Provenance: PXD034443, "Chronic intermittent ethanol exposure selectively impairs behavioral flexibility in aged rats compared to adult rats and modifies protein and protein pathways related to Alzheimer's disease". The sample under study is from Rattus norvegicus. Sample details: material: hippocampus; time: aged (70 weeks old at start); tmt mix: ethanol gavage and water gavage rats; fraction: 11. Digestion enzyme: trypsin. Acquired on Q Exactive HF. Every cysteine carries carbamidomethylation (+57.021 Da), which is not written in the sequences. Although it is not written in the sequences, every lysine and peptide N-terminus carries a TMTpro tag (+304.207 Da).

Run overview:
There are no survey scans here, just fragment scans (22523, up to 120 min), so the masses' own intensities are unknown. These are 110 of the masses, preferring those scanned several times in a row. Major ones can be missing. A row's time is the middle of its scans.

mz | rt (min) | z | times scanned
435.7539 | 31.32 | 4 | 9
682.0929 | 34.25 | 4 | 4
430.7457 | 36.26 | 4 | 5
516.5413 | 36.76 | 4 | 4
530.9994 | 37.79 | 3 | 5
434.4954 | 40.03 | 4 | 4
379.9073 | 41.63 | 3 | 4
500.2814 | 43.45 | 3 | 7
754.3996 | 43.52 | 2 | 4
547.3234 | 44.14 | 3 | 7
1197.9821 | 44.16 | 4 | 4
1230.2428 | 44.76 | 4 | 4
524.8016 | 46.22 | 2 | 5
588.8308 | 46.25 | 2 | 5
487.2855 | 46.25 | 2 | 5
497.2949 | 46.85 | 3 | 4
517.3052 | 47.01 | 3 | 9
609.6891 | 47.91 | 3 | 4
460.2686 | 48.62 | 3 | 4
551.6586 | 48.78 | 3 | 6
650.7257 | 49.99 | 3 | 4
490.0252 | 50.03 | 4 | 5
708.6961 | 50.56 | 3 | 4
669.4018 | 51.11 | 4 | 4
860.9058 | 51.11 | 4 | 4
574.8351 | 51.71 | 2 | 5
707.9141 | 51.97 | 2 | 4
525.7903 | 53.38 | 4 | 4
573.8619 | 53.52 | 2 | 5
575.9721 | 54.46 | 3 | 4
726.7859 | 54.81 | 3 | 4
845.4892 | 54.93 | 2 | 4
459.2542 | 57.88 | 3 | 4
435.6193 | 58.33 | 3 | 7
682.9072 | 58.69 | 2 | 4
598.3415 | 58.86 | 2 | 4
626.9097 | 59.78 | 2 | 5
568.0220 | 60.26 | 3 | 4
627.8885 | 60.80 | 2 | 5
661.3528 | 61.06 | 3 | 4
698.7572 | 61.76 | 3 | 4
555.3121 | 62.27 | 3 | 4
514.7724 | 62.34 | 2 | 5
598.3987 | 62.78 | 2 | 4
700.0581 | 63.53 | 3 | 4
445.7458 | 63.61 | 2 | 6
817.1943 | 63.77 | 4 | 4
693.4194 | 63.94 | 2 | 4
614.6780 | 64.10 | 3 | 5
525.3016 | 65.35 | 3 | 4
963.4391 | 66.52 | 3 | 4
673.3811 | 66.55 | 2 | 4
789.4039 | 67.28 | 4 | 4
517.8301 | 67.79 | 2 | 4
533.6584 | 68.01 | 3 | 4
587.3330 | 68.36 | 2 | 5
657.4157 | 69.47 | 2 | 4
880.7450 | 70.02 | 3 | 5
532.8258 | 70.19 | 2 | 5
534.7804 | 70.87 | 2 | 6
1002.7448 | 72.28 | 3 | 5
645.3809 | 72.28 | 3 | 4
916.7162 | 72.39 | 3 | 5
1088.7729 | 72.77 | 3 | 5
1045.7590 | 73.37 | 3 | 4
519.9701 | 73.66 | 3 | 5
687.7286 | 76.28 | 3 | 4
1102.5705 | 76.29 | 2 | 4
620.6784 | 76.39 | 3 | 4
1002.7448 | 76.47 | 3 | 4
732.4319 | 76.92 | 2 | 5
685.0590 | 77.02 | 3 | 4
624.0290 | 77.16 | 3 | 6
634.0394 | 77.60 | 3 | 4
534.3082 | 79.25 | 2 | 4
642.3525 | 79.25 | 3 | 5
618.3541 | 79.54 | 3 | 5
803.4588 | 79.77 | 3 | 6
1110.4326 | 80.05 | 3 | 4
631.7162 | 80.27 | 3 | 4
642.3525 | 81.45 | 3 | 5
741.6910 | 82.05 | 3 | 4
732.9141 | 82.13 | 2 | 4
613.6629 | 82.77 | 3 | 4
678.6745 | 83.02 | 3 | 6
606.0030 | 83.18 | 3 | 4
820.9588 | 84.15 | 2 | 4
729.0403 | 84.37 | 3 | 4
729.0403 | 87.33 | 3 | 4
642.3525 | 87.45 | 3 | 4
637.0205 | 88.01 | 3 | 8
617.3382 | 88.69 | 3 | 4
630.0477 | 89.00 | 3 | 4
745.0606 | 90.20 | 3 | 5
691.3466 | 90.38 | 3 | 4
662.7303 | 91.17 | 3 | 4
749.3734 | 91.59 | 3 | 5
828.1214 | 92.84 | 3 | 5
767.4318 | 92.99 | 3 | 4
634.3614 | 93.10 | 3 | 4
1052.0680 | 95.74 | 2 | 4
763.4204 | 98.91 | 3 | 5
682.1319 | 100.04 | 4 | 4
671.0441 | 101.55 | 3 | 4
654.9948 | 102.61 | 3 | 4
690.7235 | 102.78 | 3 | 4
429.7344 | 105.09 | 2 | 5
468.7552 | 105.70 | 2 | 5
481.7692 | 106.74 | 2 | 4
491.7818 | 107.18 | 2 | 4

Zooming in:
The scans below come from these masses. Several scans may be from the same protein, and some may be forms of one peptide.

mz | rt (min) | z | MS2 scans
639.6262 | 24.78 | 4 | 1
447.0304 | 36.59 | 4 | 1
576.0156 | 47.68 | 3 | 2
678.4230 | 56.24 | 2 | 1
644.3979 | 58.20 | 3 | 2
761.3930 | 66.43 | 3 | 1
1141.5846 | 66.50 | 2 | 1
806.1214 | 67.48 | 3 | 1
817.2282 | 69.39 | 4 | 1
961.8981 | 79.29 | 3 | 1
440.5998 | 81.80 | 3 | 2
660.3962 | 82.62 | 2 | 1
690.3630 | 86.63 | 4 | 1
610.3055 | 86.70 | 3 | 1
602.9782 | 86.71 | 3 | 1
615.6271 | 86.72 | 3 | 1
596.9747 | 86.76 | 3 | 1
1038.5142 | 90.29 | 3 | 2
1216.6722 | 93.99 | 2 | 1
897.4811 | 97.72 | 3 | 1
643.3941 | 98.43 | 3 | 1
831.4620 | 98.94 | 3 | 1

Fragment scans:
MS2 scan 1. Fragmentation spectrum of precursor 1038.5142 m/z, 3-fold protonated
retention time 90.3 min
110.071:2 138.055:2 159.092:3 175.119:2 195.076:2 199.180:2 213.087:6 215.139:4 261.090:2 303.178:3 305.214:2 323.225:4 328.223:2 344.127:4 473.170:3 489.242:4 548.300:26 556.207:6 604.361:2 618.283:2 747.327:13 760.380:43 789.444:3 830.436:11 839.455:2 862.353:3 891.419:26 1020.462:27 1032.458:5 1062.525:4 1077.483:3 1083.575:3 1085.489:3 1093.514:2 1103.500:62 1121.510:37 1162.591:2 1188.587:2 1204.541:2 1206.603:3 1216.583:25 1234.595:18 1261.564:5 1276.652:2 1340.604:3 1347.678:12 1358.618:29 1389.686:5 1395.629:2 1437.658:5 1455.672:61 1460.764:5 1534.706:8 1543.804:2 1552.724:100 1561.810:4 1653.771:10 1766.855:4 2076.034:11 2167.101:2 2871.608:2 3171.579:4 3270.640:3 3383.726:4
Best match: GGEPDMETLILTPPPGTAGLDEEGEAGR - 99%
Source protein: Apical junction component 1 homolog (Ajm1, D3ZTF0)
What each peak is: y1 (175.119), internal PD (213.087), internal TL (215.139), internal ME (261.090), y3 (303.178), cleaved tag (305.214), internal TLI (328.223), internal PDM (344.127), internal EPDM (473.170), y5 (489.242), b3 (548.300), y6 (618.283), y7 (747.327), b5 (760.380), y8 (862.353), b6 (891.419), b7 (1020.462), y10 (1032.458), y11-H2O (1085.489), a8 (1093.514), y11 (1103.500), b8 (1121.510), y12 (1204.541), a9 (1206.603), b9-H2O (1216.583), b9 (1234.595), y13 (1261.564), y14-H2O (1340.604), b10 (1347.678), y14 (1358.618), y15-H2O (1437.658), y15 (1455.672), b11 (1460.764), y16-H2O (1534.706), b12-H2O (1543.804), y16 (1552.724), b12 (1561.810), y17 (1653.771), y18 (1766.855)

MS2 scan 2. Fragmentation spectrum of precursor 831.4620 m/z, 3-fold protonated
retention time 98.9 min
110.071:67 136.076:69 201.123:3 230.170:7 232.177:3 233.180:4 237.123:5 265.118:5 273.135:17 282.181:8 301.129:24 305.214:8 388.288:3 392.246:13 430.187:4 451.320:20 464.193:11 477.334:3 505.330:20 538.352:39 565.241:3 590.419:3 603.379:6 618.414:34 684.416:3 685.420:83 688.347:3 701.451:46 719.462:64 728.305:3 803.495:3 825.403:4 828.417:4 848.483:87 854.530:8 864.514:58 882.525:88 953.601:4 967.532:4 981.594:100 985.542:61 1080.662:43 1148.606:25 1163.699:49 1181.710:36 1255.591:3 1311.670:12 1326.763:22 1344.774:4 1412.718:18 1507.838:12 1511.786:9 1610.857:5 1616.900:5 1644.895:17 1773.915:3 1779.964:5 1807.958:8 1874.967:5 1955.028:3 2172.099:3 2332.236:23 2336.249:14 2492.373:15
Best match: SIITYVVTYYHYFSK - 99%
Source protein: Spectrin beta chain (Sptbn1, A6JQC5)
What each peak is: imm(H) (110.071), imm(Y) (136.076), internal VT (201.123), internal TY-CO (237.123), internal TY (265.118), internal YH-CO (273.135), internal YH (301.129), cleaved tag (305.214), b1 (392.246), y1 (451.320), internal YYH (464.193), a2 (477.334), b2 (505.330), y2 (538.352), internal TYYH (565.241), a3 (590.419), b3 (618.414), y3 (685.420), b4-H2O (701.451), b4 (719.462), y4 (848.483), a5 (854.530), b5-H2O (864.514), b5 (882.525), a6 (953.601), y5-H2O (967.532), b6 (981.594), y5 (985.542), b7 (1080.662), y6 (1148.606), b8-H2O (1163.699), b8 (1181.710), y7 (1311.670), b9-H2O (1326.763), b9 (1344.774), y8 (1412.718), b10 (1507.838), y9 (1511.786), y10 (1610.857), a11 (1616.900), b11 (1644.895), y11 (1773.915), a12 (1779.964), b12 (1807.958), y12 (1874.967), b13 (1955.028), precursor (2492.373)

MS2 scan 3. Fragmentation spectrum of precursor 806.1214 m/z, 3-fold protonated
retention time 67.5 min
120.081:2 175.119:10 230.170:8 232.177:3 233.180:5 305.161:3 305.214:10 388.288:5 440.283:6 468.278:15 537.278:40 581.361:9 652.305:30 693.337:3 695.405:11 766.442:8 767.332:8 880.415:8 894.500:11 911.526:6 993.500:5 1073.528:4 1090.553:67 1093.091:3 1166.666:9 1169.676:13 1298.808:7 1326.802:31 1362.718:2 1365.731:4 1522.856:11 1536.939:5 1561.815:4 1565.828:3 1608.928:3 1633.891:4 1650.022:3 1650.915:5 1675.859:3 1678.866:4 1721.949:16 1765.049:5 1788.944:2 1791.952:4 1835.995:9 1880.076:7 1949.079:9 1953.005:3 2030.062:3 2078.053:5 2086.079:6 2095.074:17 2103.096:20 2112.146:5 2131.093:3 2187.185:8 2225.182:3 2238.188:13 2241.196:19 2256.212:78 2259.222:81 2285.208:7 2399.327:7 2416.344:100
Best match: YLNAQKPLLDDSQFR - 99%
Source protein: Carnitine O-palmitoyltransferase 2, mitochondrial (Cpt2, P18886)
What each peak is: imm(F) (120.081), y1 (175.119), y2-NH3 (305.161), cleaved tag (305.214), a1 (440.283), b1 (468.278), y4 (537.278), b2 (581.361), y5 (652.305), b3 (695.405), b4 (766.442), y6 (767.332), y7 (880.415), b5 (894.500), y8 (993.500), y9-NH3 (1073.528), y9 (1090.553), a6 (1298.808), b6 (1326.802), y10 (1522.856), b8 (1536.939), y11-NH3 (1633.891), b9 (1650.022), y11 (1650.915), y12 (1721.949), b10 (1765.049), y13 (1835.995), b11 (1880.076), y14 (1949.079), precursor (2416.344)

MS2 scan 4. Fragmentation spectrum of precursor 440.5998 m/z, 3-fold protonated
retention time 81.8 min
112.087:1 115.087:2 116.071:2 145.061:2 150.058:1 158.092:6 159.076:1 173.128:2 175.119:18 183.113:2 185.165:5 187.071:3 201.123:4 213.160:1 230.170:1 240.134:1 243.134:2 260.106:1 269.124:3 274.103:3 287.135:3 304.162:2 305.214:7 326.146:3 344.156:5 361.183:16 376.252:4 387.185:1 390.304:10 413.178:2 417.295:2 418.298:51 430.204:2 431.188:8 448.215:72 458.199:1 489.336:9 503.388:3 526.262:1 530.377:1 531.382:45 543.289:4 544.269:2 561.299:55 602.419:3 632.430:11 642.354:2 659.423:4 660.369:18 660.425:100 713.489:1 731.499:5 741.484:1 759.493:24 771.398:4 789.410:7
Best match: LLEVLSGER - 50%; or LLEVISGER - 50%
Mass alone cannot separate the I and L versions.
Source protein: Spectrin beta chain (Sptbn1, A6JQC5) (or a close relative)
What each peak is (top candidate): imm(R-NH3) (112.087), internal SG (145.061), y1-NH3 (158.092), internal GE-CO (159.076), internal LS-CO (173.128), y1 (175.119), internal LS-H2O (183.113), internal VL-CO (185.165), internal GE (187.071), internal LS (201.123), internal VL (213.160), internal LE (243.134), internal SGE (274.103), y2-NH3 (287.135), y2 (304.162), cleaved tag (305.214), y3-NH3 (344.156), y3 (361.183), internal LSGE (387.185), a1 (390.304), b1 (418.298), y4-H2O (430.204), y4-NH3 (431.188), y4 (448.215), a2 (503.388), b2 (531.382), y5-H2O (543.289), y5-NH3 (544.269), y5 (561.299), a3 (632.430), y6-H2O (642.354), y6 (660.369), b3 (660.425), a4 (731.499), b4-H2O (741.484), b4 (759.493), y7-H2O (771.398), y7 (789.410)

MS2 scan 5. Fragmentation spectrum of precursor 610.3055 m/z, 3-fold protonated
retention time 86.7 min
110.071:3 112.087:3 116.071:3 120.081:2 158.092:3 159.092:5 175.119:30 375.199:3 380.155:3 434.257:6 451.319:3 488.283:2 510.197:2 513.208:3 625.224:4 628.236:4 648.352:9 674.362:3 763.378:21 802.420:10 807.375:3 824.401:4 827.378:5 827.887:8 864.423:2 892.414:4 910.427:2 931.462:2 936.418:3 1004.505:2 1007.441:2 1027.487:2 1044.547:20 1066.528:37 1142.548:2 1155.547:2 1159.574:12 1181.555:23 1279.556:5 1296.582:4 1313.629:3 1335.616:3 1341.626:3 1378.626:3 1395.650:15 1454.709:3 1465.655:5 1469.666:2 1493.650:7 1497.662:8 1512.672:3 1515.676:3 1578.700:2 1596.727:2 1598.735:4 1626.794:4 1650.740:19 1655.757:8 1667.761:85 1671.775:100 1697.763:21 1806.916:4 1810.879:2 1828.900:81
Best match: EVDDLEQWIAER and a sodium ion in place of a proton (+21.982 Da), position not fixed by the fragments - 90%
Source protein: Spectrin beta chain (Sptbn1, A6JQC5)
What each peak is: imm(R-NH3) (112.087), y1-NH3 (158.092), imm(W) (159.092), y1 (175.119), y3 (375.199), b1 (434.257), y4 (488.283), b3 (648.352), y5 (674.362), b4 (763.378), y6 (802.420), y7-NH3 (936.418), b6 (1027.487), y8 (1066.528), b7 (1155.547), y9 (1181.555), y10-NH3 (1279.556), y10 (1296.582), a8 (1313.629), b8 (1341.626), y11-NH3 (1378.626), y11 (1395.650), b9 (1454.709), precursor (1828.900)

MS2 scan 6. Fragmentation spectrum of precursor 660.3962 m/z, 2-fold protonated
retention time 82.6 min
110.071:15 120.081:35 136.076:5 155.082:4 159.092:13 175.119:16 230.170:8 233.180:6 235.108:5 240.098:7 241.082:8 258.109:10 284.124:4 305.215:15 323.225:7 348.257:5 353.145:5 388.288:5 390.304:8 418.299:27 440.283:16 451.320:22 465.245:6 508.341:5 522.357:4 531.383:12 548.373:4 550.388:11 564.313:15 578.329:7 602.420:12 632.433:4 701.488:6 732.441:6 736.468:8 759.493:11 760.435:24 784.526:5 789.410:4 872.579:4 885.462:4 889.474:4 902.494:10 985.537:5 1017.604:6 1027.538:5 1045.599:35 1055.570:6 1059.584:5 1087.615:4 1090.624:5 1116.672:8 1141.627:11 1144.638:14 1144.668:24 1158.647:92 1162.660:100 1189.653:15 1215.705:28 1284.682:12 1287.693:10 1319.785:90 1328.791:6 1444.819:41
Best match: LLEVLSGER - 45%; or LLEVISGER - 45%
Mass alone cannot separate the I and L versions.
Source protein: Spectrin beta chain (Sptbn1, A6JQC5) (or a close relative)
What each peak is (top candidate): y1 (175.119), cleaved tag (305.215), a1 (390.304), b1 (418.299), b2 (531.383), a3 (632.433), b4 (759.493), y7 (789.410), b5 (872.579), y8-NH3 (885.462), y8 (902.494), precursor (1319.785)

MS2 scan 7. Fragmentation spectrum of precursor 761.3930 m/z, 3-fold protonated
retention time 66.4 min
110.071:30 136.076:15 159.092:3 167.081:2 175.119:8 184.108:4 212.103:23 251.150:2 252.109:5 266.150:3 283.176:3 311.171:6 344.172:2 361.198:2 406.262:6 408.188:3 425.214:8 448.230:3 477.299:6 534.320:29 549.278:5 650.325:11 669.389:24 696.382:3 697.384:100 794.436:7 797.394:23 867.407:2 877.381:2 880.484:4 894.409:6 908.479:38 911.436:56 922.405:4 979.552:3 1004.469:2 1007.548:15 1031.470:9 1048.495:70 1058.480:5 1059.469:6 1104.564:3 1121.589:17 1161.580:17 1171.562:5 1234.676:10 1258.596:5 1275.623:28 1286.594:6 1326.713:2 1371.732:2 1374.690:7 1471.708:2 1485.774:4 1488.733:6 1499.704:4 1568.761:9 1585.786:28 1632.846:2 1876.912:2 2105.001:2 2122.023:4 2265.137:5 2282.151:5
Best match: TAGYPNVNIHNFTTSWR - 99%
Source protein: Spectrin beta chain (Sptbn1, A6JQC5)
What each peak is: imm(H) (110.071), imm(Y) (136.076), imm(W) (159.092), y1 (175.119), internal PN-CO (184.108), internal PN (212.103), internal IH (251.150), internal HN (252.109), internal PNV (311.171), y2-NH3 (344.172), y2 (361.198), b1 (406.262), internal PNVN (425.214), y3 (448.230), b2 (477.299), b3 (534.320), y4 (549.278), y5 (650.325), a4 (669.389), b4 (697.384), b5 (794.436), y6 (797.394), a6 (880.484), y7-NH3 (894.409), b6 (908.479), y7 (911.436), a7 (979.552), b7 (1007.548), y8-NH3 (1031.470), y8 (1048.495), b8-NH3 (1104.564), b8 (1121.589), y9 (1161.580), b9 (1234.676), y10-NH3 (1258.596), y10 (1275.623), b10 (1371.732), y11 (1374.690), y12-NH3 (1471.708), b11 (1485.774), y12 (1488.733), y13-NH3 (1568.761), y13 (1585.786), b12 (1632.846), y16 (1876.912), precursor (2282.151)

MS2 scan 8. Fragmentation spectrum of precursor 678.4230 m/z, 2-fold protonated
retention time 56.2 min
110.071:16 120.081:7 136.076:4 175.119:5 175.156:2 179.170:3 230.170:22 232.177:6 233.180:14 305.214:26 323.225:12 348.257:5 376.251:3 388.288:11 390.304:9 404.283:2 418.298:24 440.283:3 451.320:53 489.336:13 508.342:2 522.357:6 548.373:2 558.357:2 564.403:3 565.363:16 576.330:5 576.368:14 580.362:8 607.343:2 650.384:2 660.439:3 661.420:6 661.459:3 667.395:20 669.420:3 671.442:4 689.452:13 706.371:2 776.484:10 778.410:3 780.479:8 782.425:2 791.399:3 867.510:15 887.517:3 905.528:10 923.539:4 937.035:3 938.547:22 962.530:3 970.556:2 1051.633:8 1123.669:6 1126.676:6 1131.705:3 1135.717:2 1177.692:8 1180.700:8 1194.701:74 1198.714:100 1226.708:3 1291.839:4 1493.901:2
Best match: LASLSEK - 99%
Source protein: ATP synthase peripheral stalk subunit d, mitochondrial (Atp5pd, P31399)
What each peak is: cleaved tag (305.214), a1 (390.304), b1 (418.298), y1 (451.320), b2 (489.336), a3 (548.373), b3-H2O (558.357), b3 (576.368), y2 (580.362), a4 (661.459), y3 (667.395), precursor-H2O++ (669.420), b4-H2O (671.442), b4 (689.452), b5 (776.484), y4 (780.479), y5 (867.510), b6-H2O (887.517), b6 (905.528), y6 (938.547)

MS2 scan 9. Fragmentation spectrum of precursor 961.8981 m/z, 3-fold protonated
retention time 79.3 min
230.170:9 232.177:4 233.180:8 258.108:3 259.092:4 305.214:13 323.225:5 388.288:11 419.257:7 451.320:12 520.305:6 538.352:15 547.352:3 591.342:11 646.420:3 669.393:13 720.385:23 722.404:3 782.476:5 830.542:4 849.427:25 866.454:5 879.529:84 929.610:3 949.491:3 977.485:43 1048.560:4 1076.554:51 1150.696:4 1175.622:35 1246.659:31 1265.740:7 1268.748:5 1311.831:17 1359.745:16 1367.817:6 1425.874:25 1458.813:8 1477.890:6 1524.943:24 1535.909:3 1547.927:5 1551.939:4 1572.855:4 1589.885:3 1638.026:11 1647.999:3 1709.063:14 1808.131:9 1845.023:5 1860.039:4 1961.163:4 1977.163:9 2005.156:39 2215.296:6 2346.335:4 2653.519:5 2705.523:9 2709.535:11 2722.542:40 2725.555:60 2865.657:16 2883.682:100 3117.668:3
Best match: NTAEEQVVAIVNKPLMSK - 99%
Source protein: Junctophilin (Jph1, A6JF93)
What each peak is: internal EQ (258.108), internal EE (259.092), cleaved tag (305.214), b1 (419.257), y1 (451.320), b2 (520.305), y2 (538.352), internal NK (547.352), b3 (591.342), internal VNK (646.420), y3 (669.393), b4 (720.385), y4 (782.476), b5 (849.427), y5 (879.529), a6 (949.491), b6 (977.485), a7 (1048.560), b7 (1076.554), b8 (1175.622), b9 (1246.659), y6 (1311.831), b10 (1359.745), y7 (1425.874), b11 (1458.813), y8 (1524.943), b12 (1572.855), y9 (1638.026), y10 (1709.063), y11 (1808.131), a13 (1977.163), b13 (2005.156), b15 (2215.296), b16 (2346.335), precursor (2883.682)

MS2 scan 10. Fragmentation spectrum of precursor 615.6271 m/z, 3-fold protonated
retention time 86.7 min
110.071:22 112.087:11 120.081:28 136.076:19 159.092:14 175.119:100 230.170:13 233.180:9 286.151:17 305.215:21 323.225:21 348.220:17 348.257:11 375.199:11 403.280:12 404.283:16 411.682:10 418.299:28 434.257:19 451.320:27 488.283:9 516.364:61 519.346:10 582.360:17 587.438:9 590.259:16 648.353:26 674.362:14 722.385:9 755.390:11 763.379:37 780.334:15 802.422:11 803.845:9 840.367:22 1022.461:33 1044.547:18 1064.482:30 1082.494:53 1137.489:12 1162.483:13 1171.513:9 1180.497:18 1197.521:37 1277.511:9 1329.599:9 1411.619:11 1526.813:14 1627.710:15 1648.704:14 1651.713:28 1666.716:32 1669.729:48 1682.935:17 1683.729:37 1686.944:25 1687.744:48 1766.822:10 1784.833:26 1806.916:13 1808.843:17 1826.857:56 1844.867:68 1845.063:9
Against scan 5, the neutral mass is about 15.96 Da heavier. The peaks in common include that scan's b1, b3, b4, y1, y3, y4, y5 and y6. Shifted by that mass: that scan's b7 to 1171.513, y8 to 1082.494, y9 to 1197.521, y11 to 1411.619.
Best match: EVDDLEQWIAER + a calcium ion in place of two protons (+37.947 Da) (site open) - 90%
Source protein: Spectrin beta chain (Sptbn1, A6JQC5)
What each peak is: imm(R-NH3) (112.087), imm(W) (159.092), y1 (175.119), y2-H2O (286.151), cleaved tag (305.215), y3 (375.199), b1 (434.257), y4 (488.283), y9-H2O++ (590.259), b3 (648.353), y5 (674.362), b4 (763.379), y6 (802.422), y8-H2O (1064.482), y8 (1082.494), b7 (1171.513), y9-NH3 (1180.497), y9 (1197.521), y11 (1411.619), precursor (1844.867)

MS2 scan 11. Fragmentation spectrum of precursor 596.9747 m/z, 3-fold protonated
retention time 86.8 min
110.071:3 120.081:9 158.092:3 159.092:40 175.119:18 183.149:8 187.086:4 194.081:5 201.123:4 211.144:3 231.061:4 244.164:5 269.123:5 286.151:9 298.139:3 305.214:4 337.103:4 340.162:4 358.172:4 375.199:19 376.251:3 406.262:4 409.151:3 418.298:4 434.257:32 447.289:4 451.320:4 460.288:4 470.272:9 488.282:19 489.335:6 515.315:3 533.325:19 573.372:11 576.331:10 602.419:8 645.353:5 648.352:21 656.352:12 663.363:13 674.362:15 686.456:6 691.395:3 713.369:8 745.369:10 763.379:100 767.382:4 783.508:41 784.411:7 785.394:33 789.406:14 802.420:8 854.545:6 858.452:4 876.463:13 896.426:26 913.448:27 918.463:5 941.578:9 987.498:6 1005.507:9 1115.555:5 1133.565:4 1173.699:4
Compared with scan 5, this peptide measures about 39.99 Da lighter. Recurring here: that scan's b1, b3, b4, y1, y3, y4, y5 and y6. Shifted by that mass: scan 5's b6 to 987.498, b7 to 1115.555.
Best match: EVDDLE[Dehydrated]QWIAER - 85%
Source protein: Spectrin beta chain (Sptbn1, A6JQC5)
What each peak is: y1-NH3 (158.092), imm(W) (159.092), y1 (175.119), internal DD (231.061), y2-H2O (286.151), cleaved tag (305.214), y3-NH3 (358.172), y3 (375.199), a1 (406.262), b1 (434.257), y4-H2O (470.272), y4 (488.282), b2-H2O (515.315), b2 (533.325), b3 (648.352), y5-H2O (656.352), y5 (674.362), b4-H2O (745.369), b4 (763.379), y6-H2O (784.411), y6-NH3 (785.394), y6 (802.420), b5-H2O (858.452), b5 (876.463), y7-NH3 (896.426), y7 (913.448), b6 (987.498), b7 (1115.555)

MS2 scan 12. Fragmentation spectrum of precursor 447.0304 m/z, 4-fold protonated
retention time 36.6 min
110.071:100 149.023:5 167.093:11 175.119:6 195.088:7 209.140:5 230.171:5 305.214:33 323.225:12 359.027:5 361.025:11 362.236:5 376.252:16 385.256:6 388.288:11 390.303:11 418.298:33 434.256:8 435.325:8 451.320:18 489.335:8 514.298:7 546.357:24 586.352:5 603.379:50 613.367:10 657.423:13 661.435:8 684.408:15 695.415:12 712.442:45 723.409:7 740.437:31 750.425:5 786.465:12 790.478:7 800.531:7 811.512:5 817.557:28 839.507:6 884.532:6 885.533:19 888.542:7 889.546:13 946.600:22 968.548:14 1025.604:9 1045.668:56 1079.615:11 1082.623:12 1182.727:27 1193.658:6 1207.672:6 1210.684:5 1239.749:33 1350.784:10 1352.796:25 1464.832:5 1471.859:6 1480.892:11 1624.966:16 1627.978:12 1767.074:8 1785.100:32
Best match: LQGHVEPLRK - 99%
Source protein: Tripartite motif-containing 41 (Trim41, F1LMK2)
What each peak is: imm(H) (110.071), internal GH-CO (167.093), internal GH (195.088), cleaved tag (305.214), a1 (390.303), b1 (418.298), y1 (451.320), b2 (546.357), b3-NH3 (586.352), b3 (603.379), y9++ (684.408), a4 (712.442), b4-NH3 (723.409), b4 (740.437), y4-NH3 (800.531), a5 (811.512), y4 (817.557), b5 (839.507), y5 (946.600), b6 (968.548), y6 (1045.668), y7 (1182.727), y8 (1239.749), y9-NH3 (1350.784), precursor (1785.100)

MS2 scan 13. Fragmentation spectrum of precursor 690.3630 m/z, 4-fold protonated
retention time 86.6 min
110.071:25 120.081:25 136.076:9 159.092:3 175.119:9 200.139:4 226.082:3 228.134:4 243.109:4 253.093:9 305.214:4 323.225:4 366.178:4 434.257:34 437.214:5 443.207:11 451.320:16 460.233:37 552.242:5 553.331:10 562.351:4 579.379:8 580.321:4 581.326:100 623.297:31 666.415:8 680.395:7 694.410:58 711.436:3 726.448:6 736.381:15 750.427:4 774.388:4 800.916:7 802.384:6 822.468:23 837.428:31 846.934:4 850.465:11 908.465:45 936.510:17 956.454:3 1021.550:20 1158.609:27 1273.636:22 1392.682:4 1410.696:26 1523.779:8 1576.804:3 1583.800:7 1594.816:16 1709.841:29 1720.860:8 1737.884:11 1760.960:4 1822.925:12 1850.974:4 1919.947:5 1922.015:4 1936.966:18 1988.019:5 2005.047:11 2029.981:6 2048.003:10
Best match: EFLQNLDALHDHLATIYPGMR - 99%
Source protein: Guanylate cyclase soluble subunit beta-1 (Gucy1b1, P20595)
What each peak is: imm(H) (110.071), imm(F) (120.081), imm(Y) (136.076), y1 (175.119), internal NL-CO (200.139), internal NL (228.134), internal QN (243.109), internal HD (253.093), cleaved tag (305.214), internal LHD (366.178), b1 (434.257), internal DALH (437.214), y4-NH3 (443.207), y4 (460.233), a2 (553.331), b2 (581.326), y5 (623.297), a3 (666.415), b3 (694.410), y6 (736.381), b11++ (800.916), b4 (822.468), y7 (837.428), y8 (908.465), b5 (936.510), y9 (1021.550), y10 (1158.609), y11 (1273.636), y12-H2O (1392.682), y12 (1410.696), y13 (1523.779), y14-H2O (1576.804), b11-NH3 (1583.800), y14 (1594.816), y15 (1709.841), b12-NH3 (1720.860), b12 (1737.884), y16 (1822.925), b13 (1850.974), y17-NH3 (1919.947), b14 (1922.015), y17 (1936.966), b15-H2O (2005.047), y18-NH3 (2048.003)

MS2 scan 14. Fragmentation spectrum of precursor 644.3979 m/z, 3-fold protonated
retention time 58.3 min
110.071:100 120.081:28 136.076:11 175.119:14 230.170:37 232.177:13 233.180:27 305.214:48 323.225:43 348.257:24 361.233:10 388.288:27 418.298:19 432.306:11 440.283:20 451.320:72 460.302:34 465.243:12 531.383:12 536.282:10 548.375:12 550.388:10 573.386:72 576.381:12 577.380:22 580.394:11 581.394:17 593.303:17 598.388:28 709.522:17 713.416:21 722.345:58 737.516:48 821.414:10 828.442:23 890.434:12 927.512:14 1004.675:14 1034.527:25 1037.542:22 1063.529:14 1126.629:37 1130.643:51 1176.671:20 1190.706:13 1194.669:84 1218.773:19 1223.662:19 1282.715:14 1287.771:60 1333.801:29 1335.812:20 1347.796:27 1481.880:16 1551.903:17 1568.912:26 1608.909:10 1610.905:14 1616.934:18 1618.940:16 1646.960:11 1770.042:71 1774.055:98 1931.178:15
Best match: KPGLVDDFK - 99%
Source protein: ATP synthase peripheral stalk subunit d, mitochondrial (Atp5pd, P31399)
What each peak is: imm(F) (120.081), cleaved tag (305.214), y1 (451.320), y2 (598.388), a1 (709.522), y3 (713.416), b1 (737.516), y4 (828.442), y5 (927.512), b4 (1004.675), y8 (1194.669), b6 (1218.773), b7 (1333.801), precursor (1931.178)

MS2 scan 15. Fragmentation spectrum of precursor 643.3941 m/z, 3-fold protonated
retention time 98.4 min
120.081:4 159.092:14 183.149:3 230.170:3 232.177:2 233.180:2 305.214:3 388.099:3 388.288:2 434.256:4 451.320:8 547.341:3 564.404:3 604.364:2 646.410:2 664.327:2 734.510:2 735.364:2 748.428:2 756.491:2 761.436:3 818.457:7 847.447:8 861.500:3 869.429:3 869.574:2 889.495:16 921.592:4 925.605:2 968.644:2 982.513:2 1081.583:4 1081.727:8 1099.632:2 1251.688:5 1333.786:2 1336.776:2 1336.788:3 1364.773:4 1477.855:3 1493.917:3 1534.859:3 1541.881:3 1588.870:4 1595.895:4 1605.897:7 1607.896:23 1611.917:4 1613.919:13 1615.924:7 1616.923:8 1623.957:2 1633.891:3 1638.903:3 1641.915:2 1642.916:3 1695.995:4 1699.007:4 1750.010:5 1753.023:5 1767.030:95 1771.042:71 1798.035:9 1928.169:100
Best match: EGLQDIVIGIIK, carrying a sodium ion in place of a proton (+21.982 Da) at an undetermined site - 40%
Source protein: Guanylate cyclase soluble subunit beta-1 (Gucy1b1, P20595), if the peptide is right
What each peak is: cleaved tag (305.214), b1 (434.256), y1 (451.320), y2 (564.404), b3 (604.364), y4 (734.510), b5 (869.429), b6 (982.513), b7 (1081.583), b9 (1251.688), a10 (1336.776), b10 (1364.773), b11 (1477.855), precursor (1928.169)

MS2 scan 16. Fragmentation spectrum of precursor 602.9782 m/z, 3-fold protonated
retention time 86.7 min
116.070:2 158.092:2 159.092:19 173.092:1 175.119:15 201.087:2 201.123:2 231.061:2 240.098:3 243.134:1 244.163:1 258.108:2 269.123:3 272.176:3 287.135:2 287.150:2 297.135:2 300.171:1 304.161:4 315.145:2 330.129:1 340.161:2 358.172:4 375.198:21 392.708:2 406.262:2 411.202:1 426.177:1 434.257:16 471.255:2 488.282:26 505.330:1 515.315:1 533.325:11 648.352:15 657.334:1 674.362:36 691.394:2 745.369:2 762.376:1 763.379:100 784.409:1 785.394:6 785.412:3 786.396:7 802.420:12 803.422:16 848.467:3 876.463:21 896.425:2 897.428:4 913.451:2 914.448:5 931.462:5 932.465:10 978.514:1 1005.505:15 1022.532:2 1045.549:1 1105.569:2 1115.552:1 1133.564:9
Relative to scan 11, the neutral mass is about 18.01 Da heavier. Recurring here: that scan's b3, b4, b5, y1, y3, y4, y5 and y6. Shifted by that mass: that scan's b6 to 1005.505, b7 to 1133.564, y7 to 931.462.
Best match: EVDDLEQWIAER - 99%
Source protein: Spectrin beta chain (Sptbn1, A6JQC5)
What each peak is: y1-NH3 (158.092), imm(W) (159.092), internal AE-CO (173.092), y1 (175.119), internal AE (201.087), internal DD (231.061), internal EQ-H2O (240.098), internal LE (243.134), internal EQ (258.108), internal WI-CO (272.176), y2-NH3 (287.135), internal QW-CO (287.150), internal WI (300.171), y2 (304.161), internal QW (315.145), internal VDD (330.129), y3-NH3 (358.172), y3 (375.198), y6-H2O++ (392.708), a1 (406.262), b1 (434.257), y4-NH3 (471.255), y4 (488.282), a2 (505.330), b2-H2O (515.315), b2 (533.325), b3 (648.352), y5-NH3 (657.334), y5 (674.362), b4-H2O (745.369), b4 (763.379), y6-H2O (784.409), y6-NH3 (785.394), y6 (802.420), a5 (848.467), b5 (876.463), y7-H2O (913.451), y7 (931.462), b6 (1005.505), a7 (1105.569), b7-H2O (1115.552), b7 (1133.564)

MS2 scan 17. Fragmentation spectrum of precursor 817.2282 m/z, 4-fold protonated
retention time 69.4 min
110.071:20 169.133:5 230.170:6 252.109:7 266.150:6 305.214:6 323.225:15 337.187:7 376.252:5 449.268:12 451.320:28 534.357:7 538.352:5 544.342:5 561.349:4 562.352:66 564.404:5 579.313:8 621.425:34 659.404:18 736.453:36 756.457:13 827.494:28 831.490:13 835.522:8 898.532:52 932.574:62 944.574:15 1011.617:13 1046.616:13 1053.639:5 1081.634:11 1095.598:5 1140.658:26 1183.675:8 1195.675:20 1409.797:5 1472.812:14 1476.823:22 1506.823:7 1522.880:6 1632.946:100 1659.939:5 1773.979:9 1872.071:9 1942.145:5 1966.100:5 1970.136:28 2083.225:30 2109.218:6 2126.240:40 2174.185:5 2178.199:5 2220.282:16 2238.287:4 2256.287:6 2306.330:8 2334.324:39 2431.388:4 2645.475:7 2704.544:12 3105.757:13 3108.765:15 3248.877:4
Best match: unassigned

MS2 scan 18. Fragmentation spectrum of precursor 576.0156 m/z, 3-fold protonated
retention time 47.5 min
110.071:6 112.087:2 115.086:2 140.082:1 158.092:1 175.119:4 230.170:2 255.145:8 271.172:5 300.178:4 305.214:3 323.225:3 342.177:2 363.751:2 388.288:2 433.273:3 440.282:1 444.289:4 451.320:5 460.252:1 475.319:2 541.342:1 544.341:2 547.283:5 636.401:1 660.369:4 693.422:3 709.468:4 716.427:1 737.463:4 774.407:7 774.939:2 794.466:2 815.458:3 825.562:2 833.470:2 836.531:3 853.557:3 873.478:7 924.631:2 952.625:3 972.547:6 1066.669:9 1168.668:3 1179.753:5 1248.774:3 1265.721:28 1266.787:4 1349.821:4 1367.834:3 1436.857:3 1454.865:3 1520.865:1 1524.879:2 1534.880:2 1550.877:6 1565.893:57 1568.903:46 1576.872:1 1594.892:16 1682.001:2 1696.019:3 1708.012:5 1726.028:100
Best match: RPPVVVNLSTSPR - 99%
Source protein: Apical junction component 1 homolog (Ajm1, D3ZTF0)
What each peak is: imm(R-NH3) (112.087), y1-NH3 (158.092), y1 (175.119), y2-NH3 (255.145), b2-NH3++ (271.172), cleaved tag (305.214), y3-NH3 (342.177), y4 (460.252), b2-NH3 (541.342), y5 (547.283), y6 (660.369), b4-NH3 (737.463), y7 (774.407), a5 (825.562), b5-NH3 (836.531), b5 (853.557), y8 (873.478), a6 (924.631), b6 (952.625), y9 (972.547), b7 (1066.669), y11 (1168.668), b8 (1179.753), b9-H2O (1248.774), y12 (1265.721), b9 (1266.787), b10-H2O (1349.821), b10 (1367.834), b11-H2O (1436.857), b11 (1454.865), b12-NH3 (1534.880), precursor (1726.028)

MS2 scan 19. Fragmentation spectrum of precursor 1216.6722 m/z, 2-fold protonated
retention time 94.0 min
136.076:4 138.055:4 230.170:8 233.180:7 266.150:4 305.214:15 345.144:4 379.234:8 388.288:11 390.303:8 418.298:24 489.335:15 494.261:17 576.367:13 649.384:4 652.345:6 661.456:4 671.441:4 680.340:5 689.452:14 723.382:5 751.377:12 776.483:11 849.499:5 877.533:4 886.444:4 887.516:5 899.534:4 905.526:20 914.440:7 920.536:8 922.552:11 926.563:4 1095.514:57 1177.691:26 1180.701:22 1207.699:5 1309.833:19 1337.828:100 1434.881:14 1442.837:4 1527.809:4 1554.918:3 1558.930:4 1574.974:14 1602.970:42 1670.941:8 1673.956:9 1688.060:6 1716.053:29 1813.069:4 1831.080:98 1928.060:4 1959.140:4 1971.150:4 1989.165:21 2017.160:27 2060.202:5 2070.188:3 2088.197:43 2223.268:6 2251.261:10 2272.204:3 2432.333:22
Compared with scan 8, this peptide measures about 1076.50 Da heavier. Shared peaks include scan 8's b1, b2, b3, b4, b5 and b6. Moved by the same mass: scan 8's y1 to 1527.809 (y10 here).
Best match: LASLSEKPPAIDWAYY - 99%
Source protein: ATP synthase peripheral stalk subunit d, mitochondrial (Atp5pd, P31399)
What each peak is: imm(Y) (136.076), internal PPA (266.150), cleaved tag (305.214), y2 (345.144), internal PPAI (379.234), a1 (390.303), b1 (418.298), b2 (489.335), internal PPAID (494.261), b3 (576.367), internal SEK (649.384), a4 (661.456), b4-H2O (671.441), internal PPAIDW (680.340), b4 (689.452), b5 (776.483), a6 (877.533), b6-H2O (887.516), b6 (905.526), y9 (1095.514), a7 (1309.833), b7 (1337.828), b8 (1434.881), y10 (1527.809), a10 (1574.974), b10 (1602.970), a11 (1688.060), b11 (1716.053), b12-H2O (1813.069), b12 (1831.080), a13 (1989.165), b13 (2017.160), a14 (2060.202), b14-H2O (2070.188), b14 (2088.197), a15 (2223.268), b15 (2251.261), precursor (2432.333)

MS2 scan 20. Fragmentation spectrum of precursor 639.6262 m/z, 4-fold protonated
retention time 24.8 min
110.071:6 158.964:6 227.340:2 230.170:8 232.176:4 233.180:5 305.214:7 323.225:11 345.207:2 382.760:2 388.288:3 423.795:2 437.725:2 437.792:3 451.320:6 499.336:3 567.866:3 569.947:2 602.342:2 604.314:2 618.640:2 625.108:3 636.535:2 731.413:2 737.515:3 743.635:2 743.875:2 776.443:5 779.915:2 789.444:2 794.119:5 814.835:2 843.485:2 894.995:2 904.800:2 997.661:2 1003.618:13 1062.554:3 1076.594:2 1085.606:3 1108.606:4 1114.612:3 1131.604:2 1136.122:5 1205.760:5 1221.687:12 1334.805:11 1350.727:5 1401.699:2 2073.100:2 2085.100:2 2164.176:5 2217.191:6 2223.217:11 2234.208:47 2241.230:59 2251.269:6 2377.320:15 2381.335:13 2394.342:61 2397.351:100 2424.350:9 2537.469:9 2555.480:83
Best match: KHEW[Dioxidation]EAHNKK - 40%
Source protein: Spectrin beta chain (Sptbn1, A6JQC5), if the peptide is right
What each peak is: imm(H) (110.071), cleaved tag (305.214), b2++ (437.792), y1 (451.320), y3++ (499.336), y4++ (567.866), b4-H2O++ (602.342), b1 (737.515), b7++ (779.915), y3 (997.661), b3 (1003.618), y5 (1205.760), b4 (1221.687), y6 (1334.805), b5 (1350.727), precursor (2555.480)

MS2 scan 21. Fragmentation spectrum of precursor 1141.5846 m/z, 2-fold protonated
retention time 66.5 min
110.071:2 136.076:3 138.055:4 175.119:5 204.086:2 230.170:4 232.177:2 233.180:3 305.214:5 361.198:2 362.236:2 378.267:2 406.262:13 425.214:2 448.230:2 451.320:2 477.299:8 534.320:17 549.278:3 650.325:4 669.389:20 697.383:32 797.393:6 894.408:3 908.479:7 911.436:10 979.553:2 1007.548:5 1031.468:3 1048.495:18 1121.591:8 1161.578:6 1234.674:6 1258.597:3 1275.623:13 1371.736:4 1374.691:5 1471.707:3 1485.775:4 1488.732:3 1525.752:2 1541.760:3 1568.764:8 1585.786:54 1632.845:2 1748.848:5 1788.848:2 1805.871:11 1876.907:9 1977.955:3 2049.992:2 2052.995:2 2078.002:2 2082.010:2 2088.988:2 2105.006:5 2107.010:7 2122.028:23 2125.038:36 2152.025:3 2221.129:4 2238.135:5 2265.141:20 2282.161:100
The same neutral mass as scan 7, in a different charge state and at about the same time. Shared peaks include scan 7's y7, y8, y9, y10, y11, y12, y13 and y16.
Best match: TAGYPNVNIHNFTTSWR - 99%
Source protein: Spectrin beta chain (Sptbn1, A6JQC5)
What each peak is: imm(H) (110.071), imm(Y) (136.076), y1 (175.119), cleaved tag (305.214), y2 (361.198), a1 (378.267), b1 (406.262), internal PNVN (425.214), y3 (448.230), b2 (477.299), b3 (534.320), y4 (549.278), y5 (650.325), a4 (669.389), b4 (697.383), y6 (797.393), y7-NH3 (894.408), b6 (908.479), y7 (911.436), a7 (979.553), b7 (1007.548), y8-NH3 (1031.468), y8 (1048.495), b8 (1121.591), y9 (1161.578), b9 (1234.674), y10-NH3 (1258.597), y10 (1275.623), b10 (1371.736), y11 (1374.691), y12-NH3 (1471.707), b11 (1485.775), y12 (1488.732), y13-NH3 (1568.764), y13 (1585.786), b12 (1632.845), y14 (1748.848), y15-NH3 (1788.848), y15 (1805.871), y16 (1876.907), precursor (2282.161)

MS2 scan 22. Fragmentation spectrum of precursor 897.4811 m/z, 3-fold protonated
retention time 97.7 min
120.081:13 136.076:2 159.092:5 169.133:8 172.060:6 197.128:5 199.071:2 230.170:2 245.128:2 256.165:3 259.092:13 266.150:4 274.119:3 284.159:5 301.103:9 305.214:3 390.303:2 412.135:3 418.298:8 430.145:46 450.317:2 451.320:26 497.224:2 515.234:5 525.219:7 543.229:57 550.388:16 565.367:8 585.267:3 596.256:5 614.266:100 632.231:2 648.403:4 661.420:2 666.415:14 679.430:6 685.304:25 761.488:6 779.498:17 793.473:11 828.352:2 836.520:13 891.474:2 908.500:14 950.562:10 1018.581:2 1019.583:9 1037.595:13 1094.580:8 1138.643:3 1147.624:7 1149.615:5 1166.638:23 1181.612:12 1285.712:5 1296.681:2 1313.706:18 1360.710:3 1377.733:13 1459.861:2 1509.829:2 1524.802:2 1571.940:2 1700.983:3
Best match: IFTLGNSEFPVSWDNEVK - 99%
Source protein: Actin-histidine N-methyltransferase (Setd3, G3V6U9)
What each peak is: imm(F) (120.081), imm(W) (159.092), internal PV-CO (169.133), internal PV (197.128), internal FP (245.128), internal PVS-H2O (266.150), internal SW (274.119), internal PVS (284.159), cleaved tag (305.214), a1 (390.303), b1 (418.298), y1 (451.320), y2 (550.388), b2 (565.367), internal PVSWD (585.267), b3-H2O (648.403), y3-H2O (661.420), b3 (666.415), y3 (679.430), b4-H2O (761.488), b4 (779.498), y4 (793.473), b5 (836.520), precursor-H2O+++ (891.474), y5 (908.500), b6 (950.562), b7-H2O (1019.583), b7 (1037.595), y6 (1094.580), a8 (1138.643), b8-NH3 (1149.615), b8 (1166.638), y7 (1181.612), a9 (1285.712), b9-NH3 (1296.681), b9 (1313.706), y9-NH3 (1360.710), y9 (1377.733), b11 (1509.829), y10 (1524.802)

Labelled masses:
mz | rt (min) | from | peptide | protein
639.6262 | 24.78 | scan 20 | KHEW[Dioxidation]EAHNKK (only a guess) | Sptbn1, if the peptide is right
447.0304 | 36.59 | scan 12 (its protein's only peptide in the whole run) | LQGHVEPLRK | Trim41 (rests on one peptide)
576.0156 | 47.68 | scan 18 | RPPVVVNLSTSPR | Ajm1
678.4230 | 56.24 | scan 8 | LASLSEK | Atp5pd
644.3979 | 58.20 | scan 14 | KPGLVDDFK | Atp5pd
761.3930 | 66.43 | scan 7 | TAGYPNVNIHNFTTSWR | Sptbn1
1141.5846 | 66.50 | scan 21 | TAGYPNVNIHNFTTSWR | Sptbn1
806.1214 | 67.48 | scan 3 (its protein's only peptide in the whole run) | YLNAQKPLLDDSQFR | Cpt2 (rests on one peptide)
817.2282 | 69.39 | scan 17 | not assigned | -
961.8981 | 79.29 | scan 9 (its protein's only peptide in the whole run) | NTAEEQVVAIVNKPLMSK | Jph1 (rests on one peptide)
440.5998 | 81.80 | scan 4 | LLEVLSGER (I or L uncertain) | Sptbn1 (or a close relative)
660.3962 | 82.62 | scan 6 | LLEVLSGER (I or L uncertain) | Sptbn1 (or a close relative)
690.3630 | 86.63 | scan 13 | EFLQNLDALHDHLATIYPGMR | Gucy1b1
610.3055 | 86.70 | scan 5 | EVDDLEQWIAER plus a sodium ion in place of a proton (+21.982 Da), site not determined | Sptbn1
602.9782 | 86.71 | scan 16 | EVDDLEQWIAER | Sptbn1
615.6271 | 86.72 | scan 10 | EVDDLEQWIAER, carrying a calcium ion in place of two protons (+37.947 Da) at an undetermined site | Sptbn1
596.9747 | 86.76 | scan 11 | EVDDLE[Dehydrated]QWIAER | Sptbn1
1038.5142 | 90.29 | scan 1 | GGEPDMETLILTPPPGTAGLDEEGEAGR | Ajm1
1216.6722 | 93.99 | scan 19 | LASLSEKPPAIDWAYY | Atp5pd
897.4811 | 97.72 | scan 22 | IFTLGNSEFPVSWDNEVK | Setd3
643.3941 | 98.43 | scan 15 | EGLQDIVIGIIK plus a sodium ion in place of a proton (+21.982 Da), site not determined (only a guess) | Gucy1b1, if the peptide is right
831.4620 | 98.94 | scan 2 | SIITYVVTYYHYFSK | Sptbn1

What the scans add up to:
- Scans 1 and 18: 2 peptides of Apical junction component 1 homolog (Ajm1, D3ZTF0). These scans cover residues 489-501 and 863-890 of its 974 residues.
- Scans 2, 4, 5, 6, 7, 10, 11, 16 and 21: 4 peptides of Spectrin beta chain (Sptbn1, A6JQC5). These scans cover residues 91-99, 187-203, 265-279 and 1706-1717 of its 2363 residues. 1 of the peptides could also come from a close relative. Scan 20 may belong here too.
- Scans 8, 14 and 19: 3 peptides of ATP synthase peripheral stalk subunit d, mitochondrial (Atp5pd, P31399). These scans cover residues 42-57 and 63-71 of its 161 residues.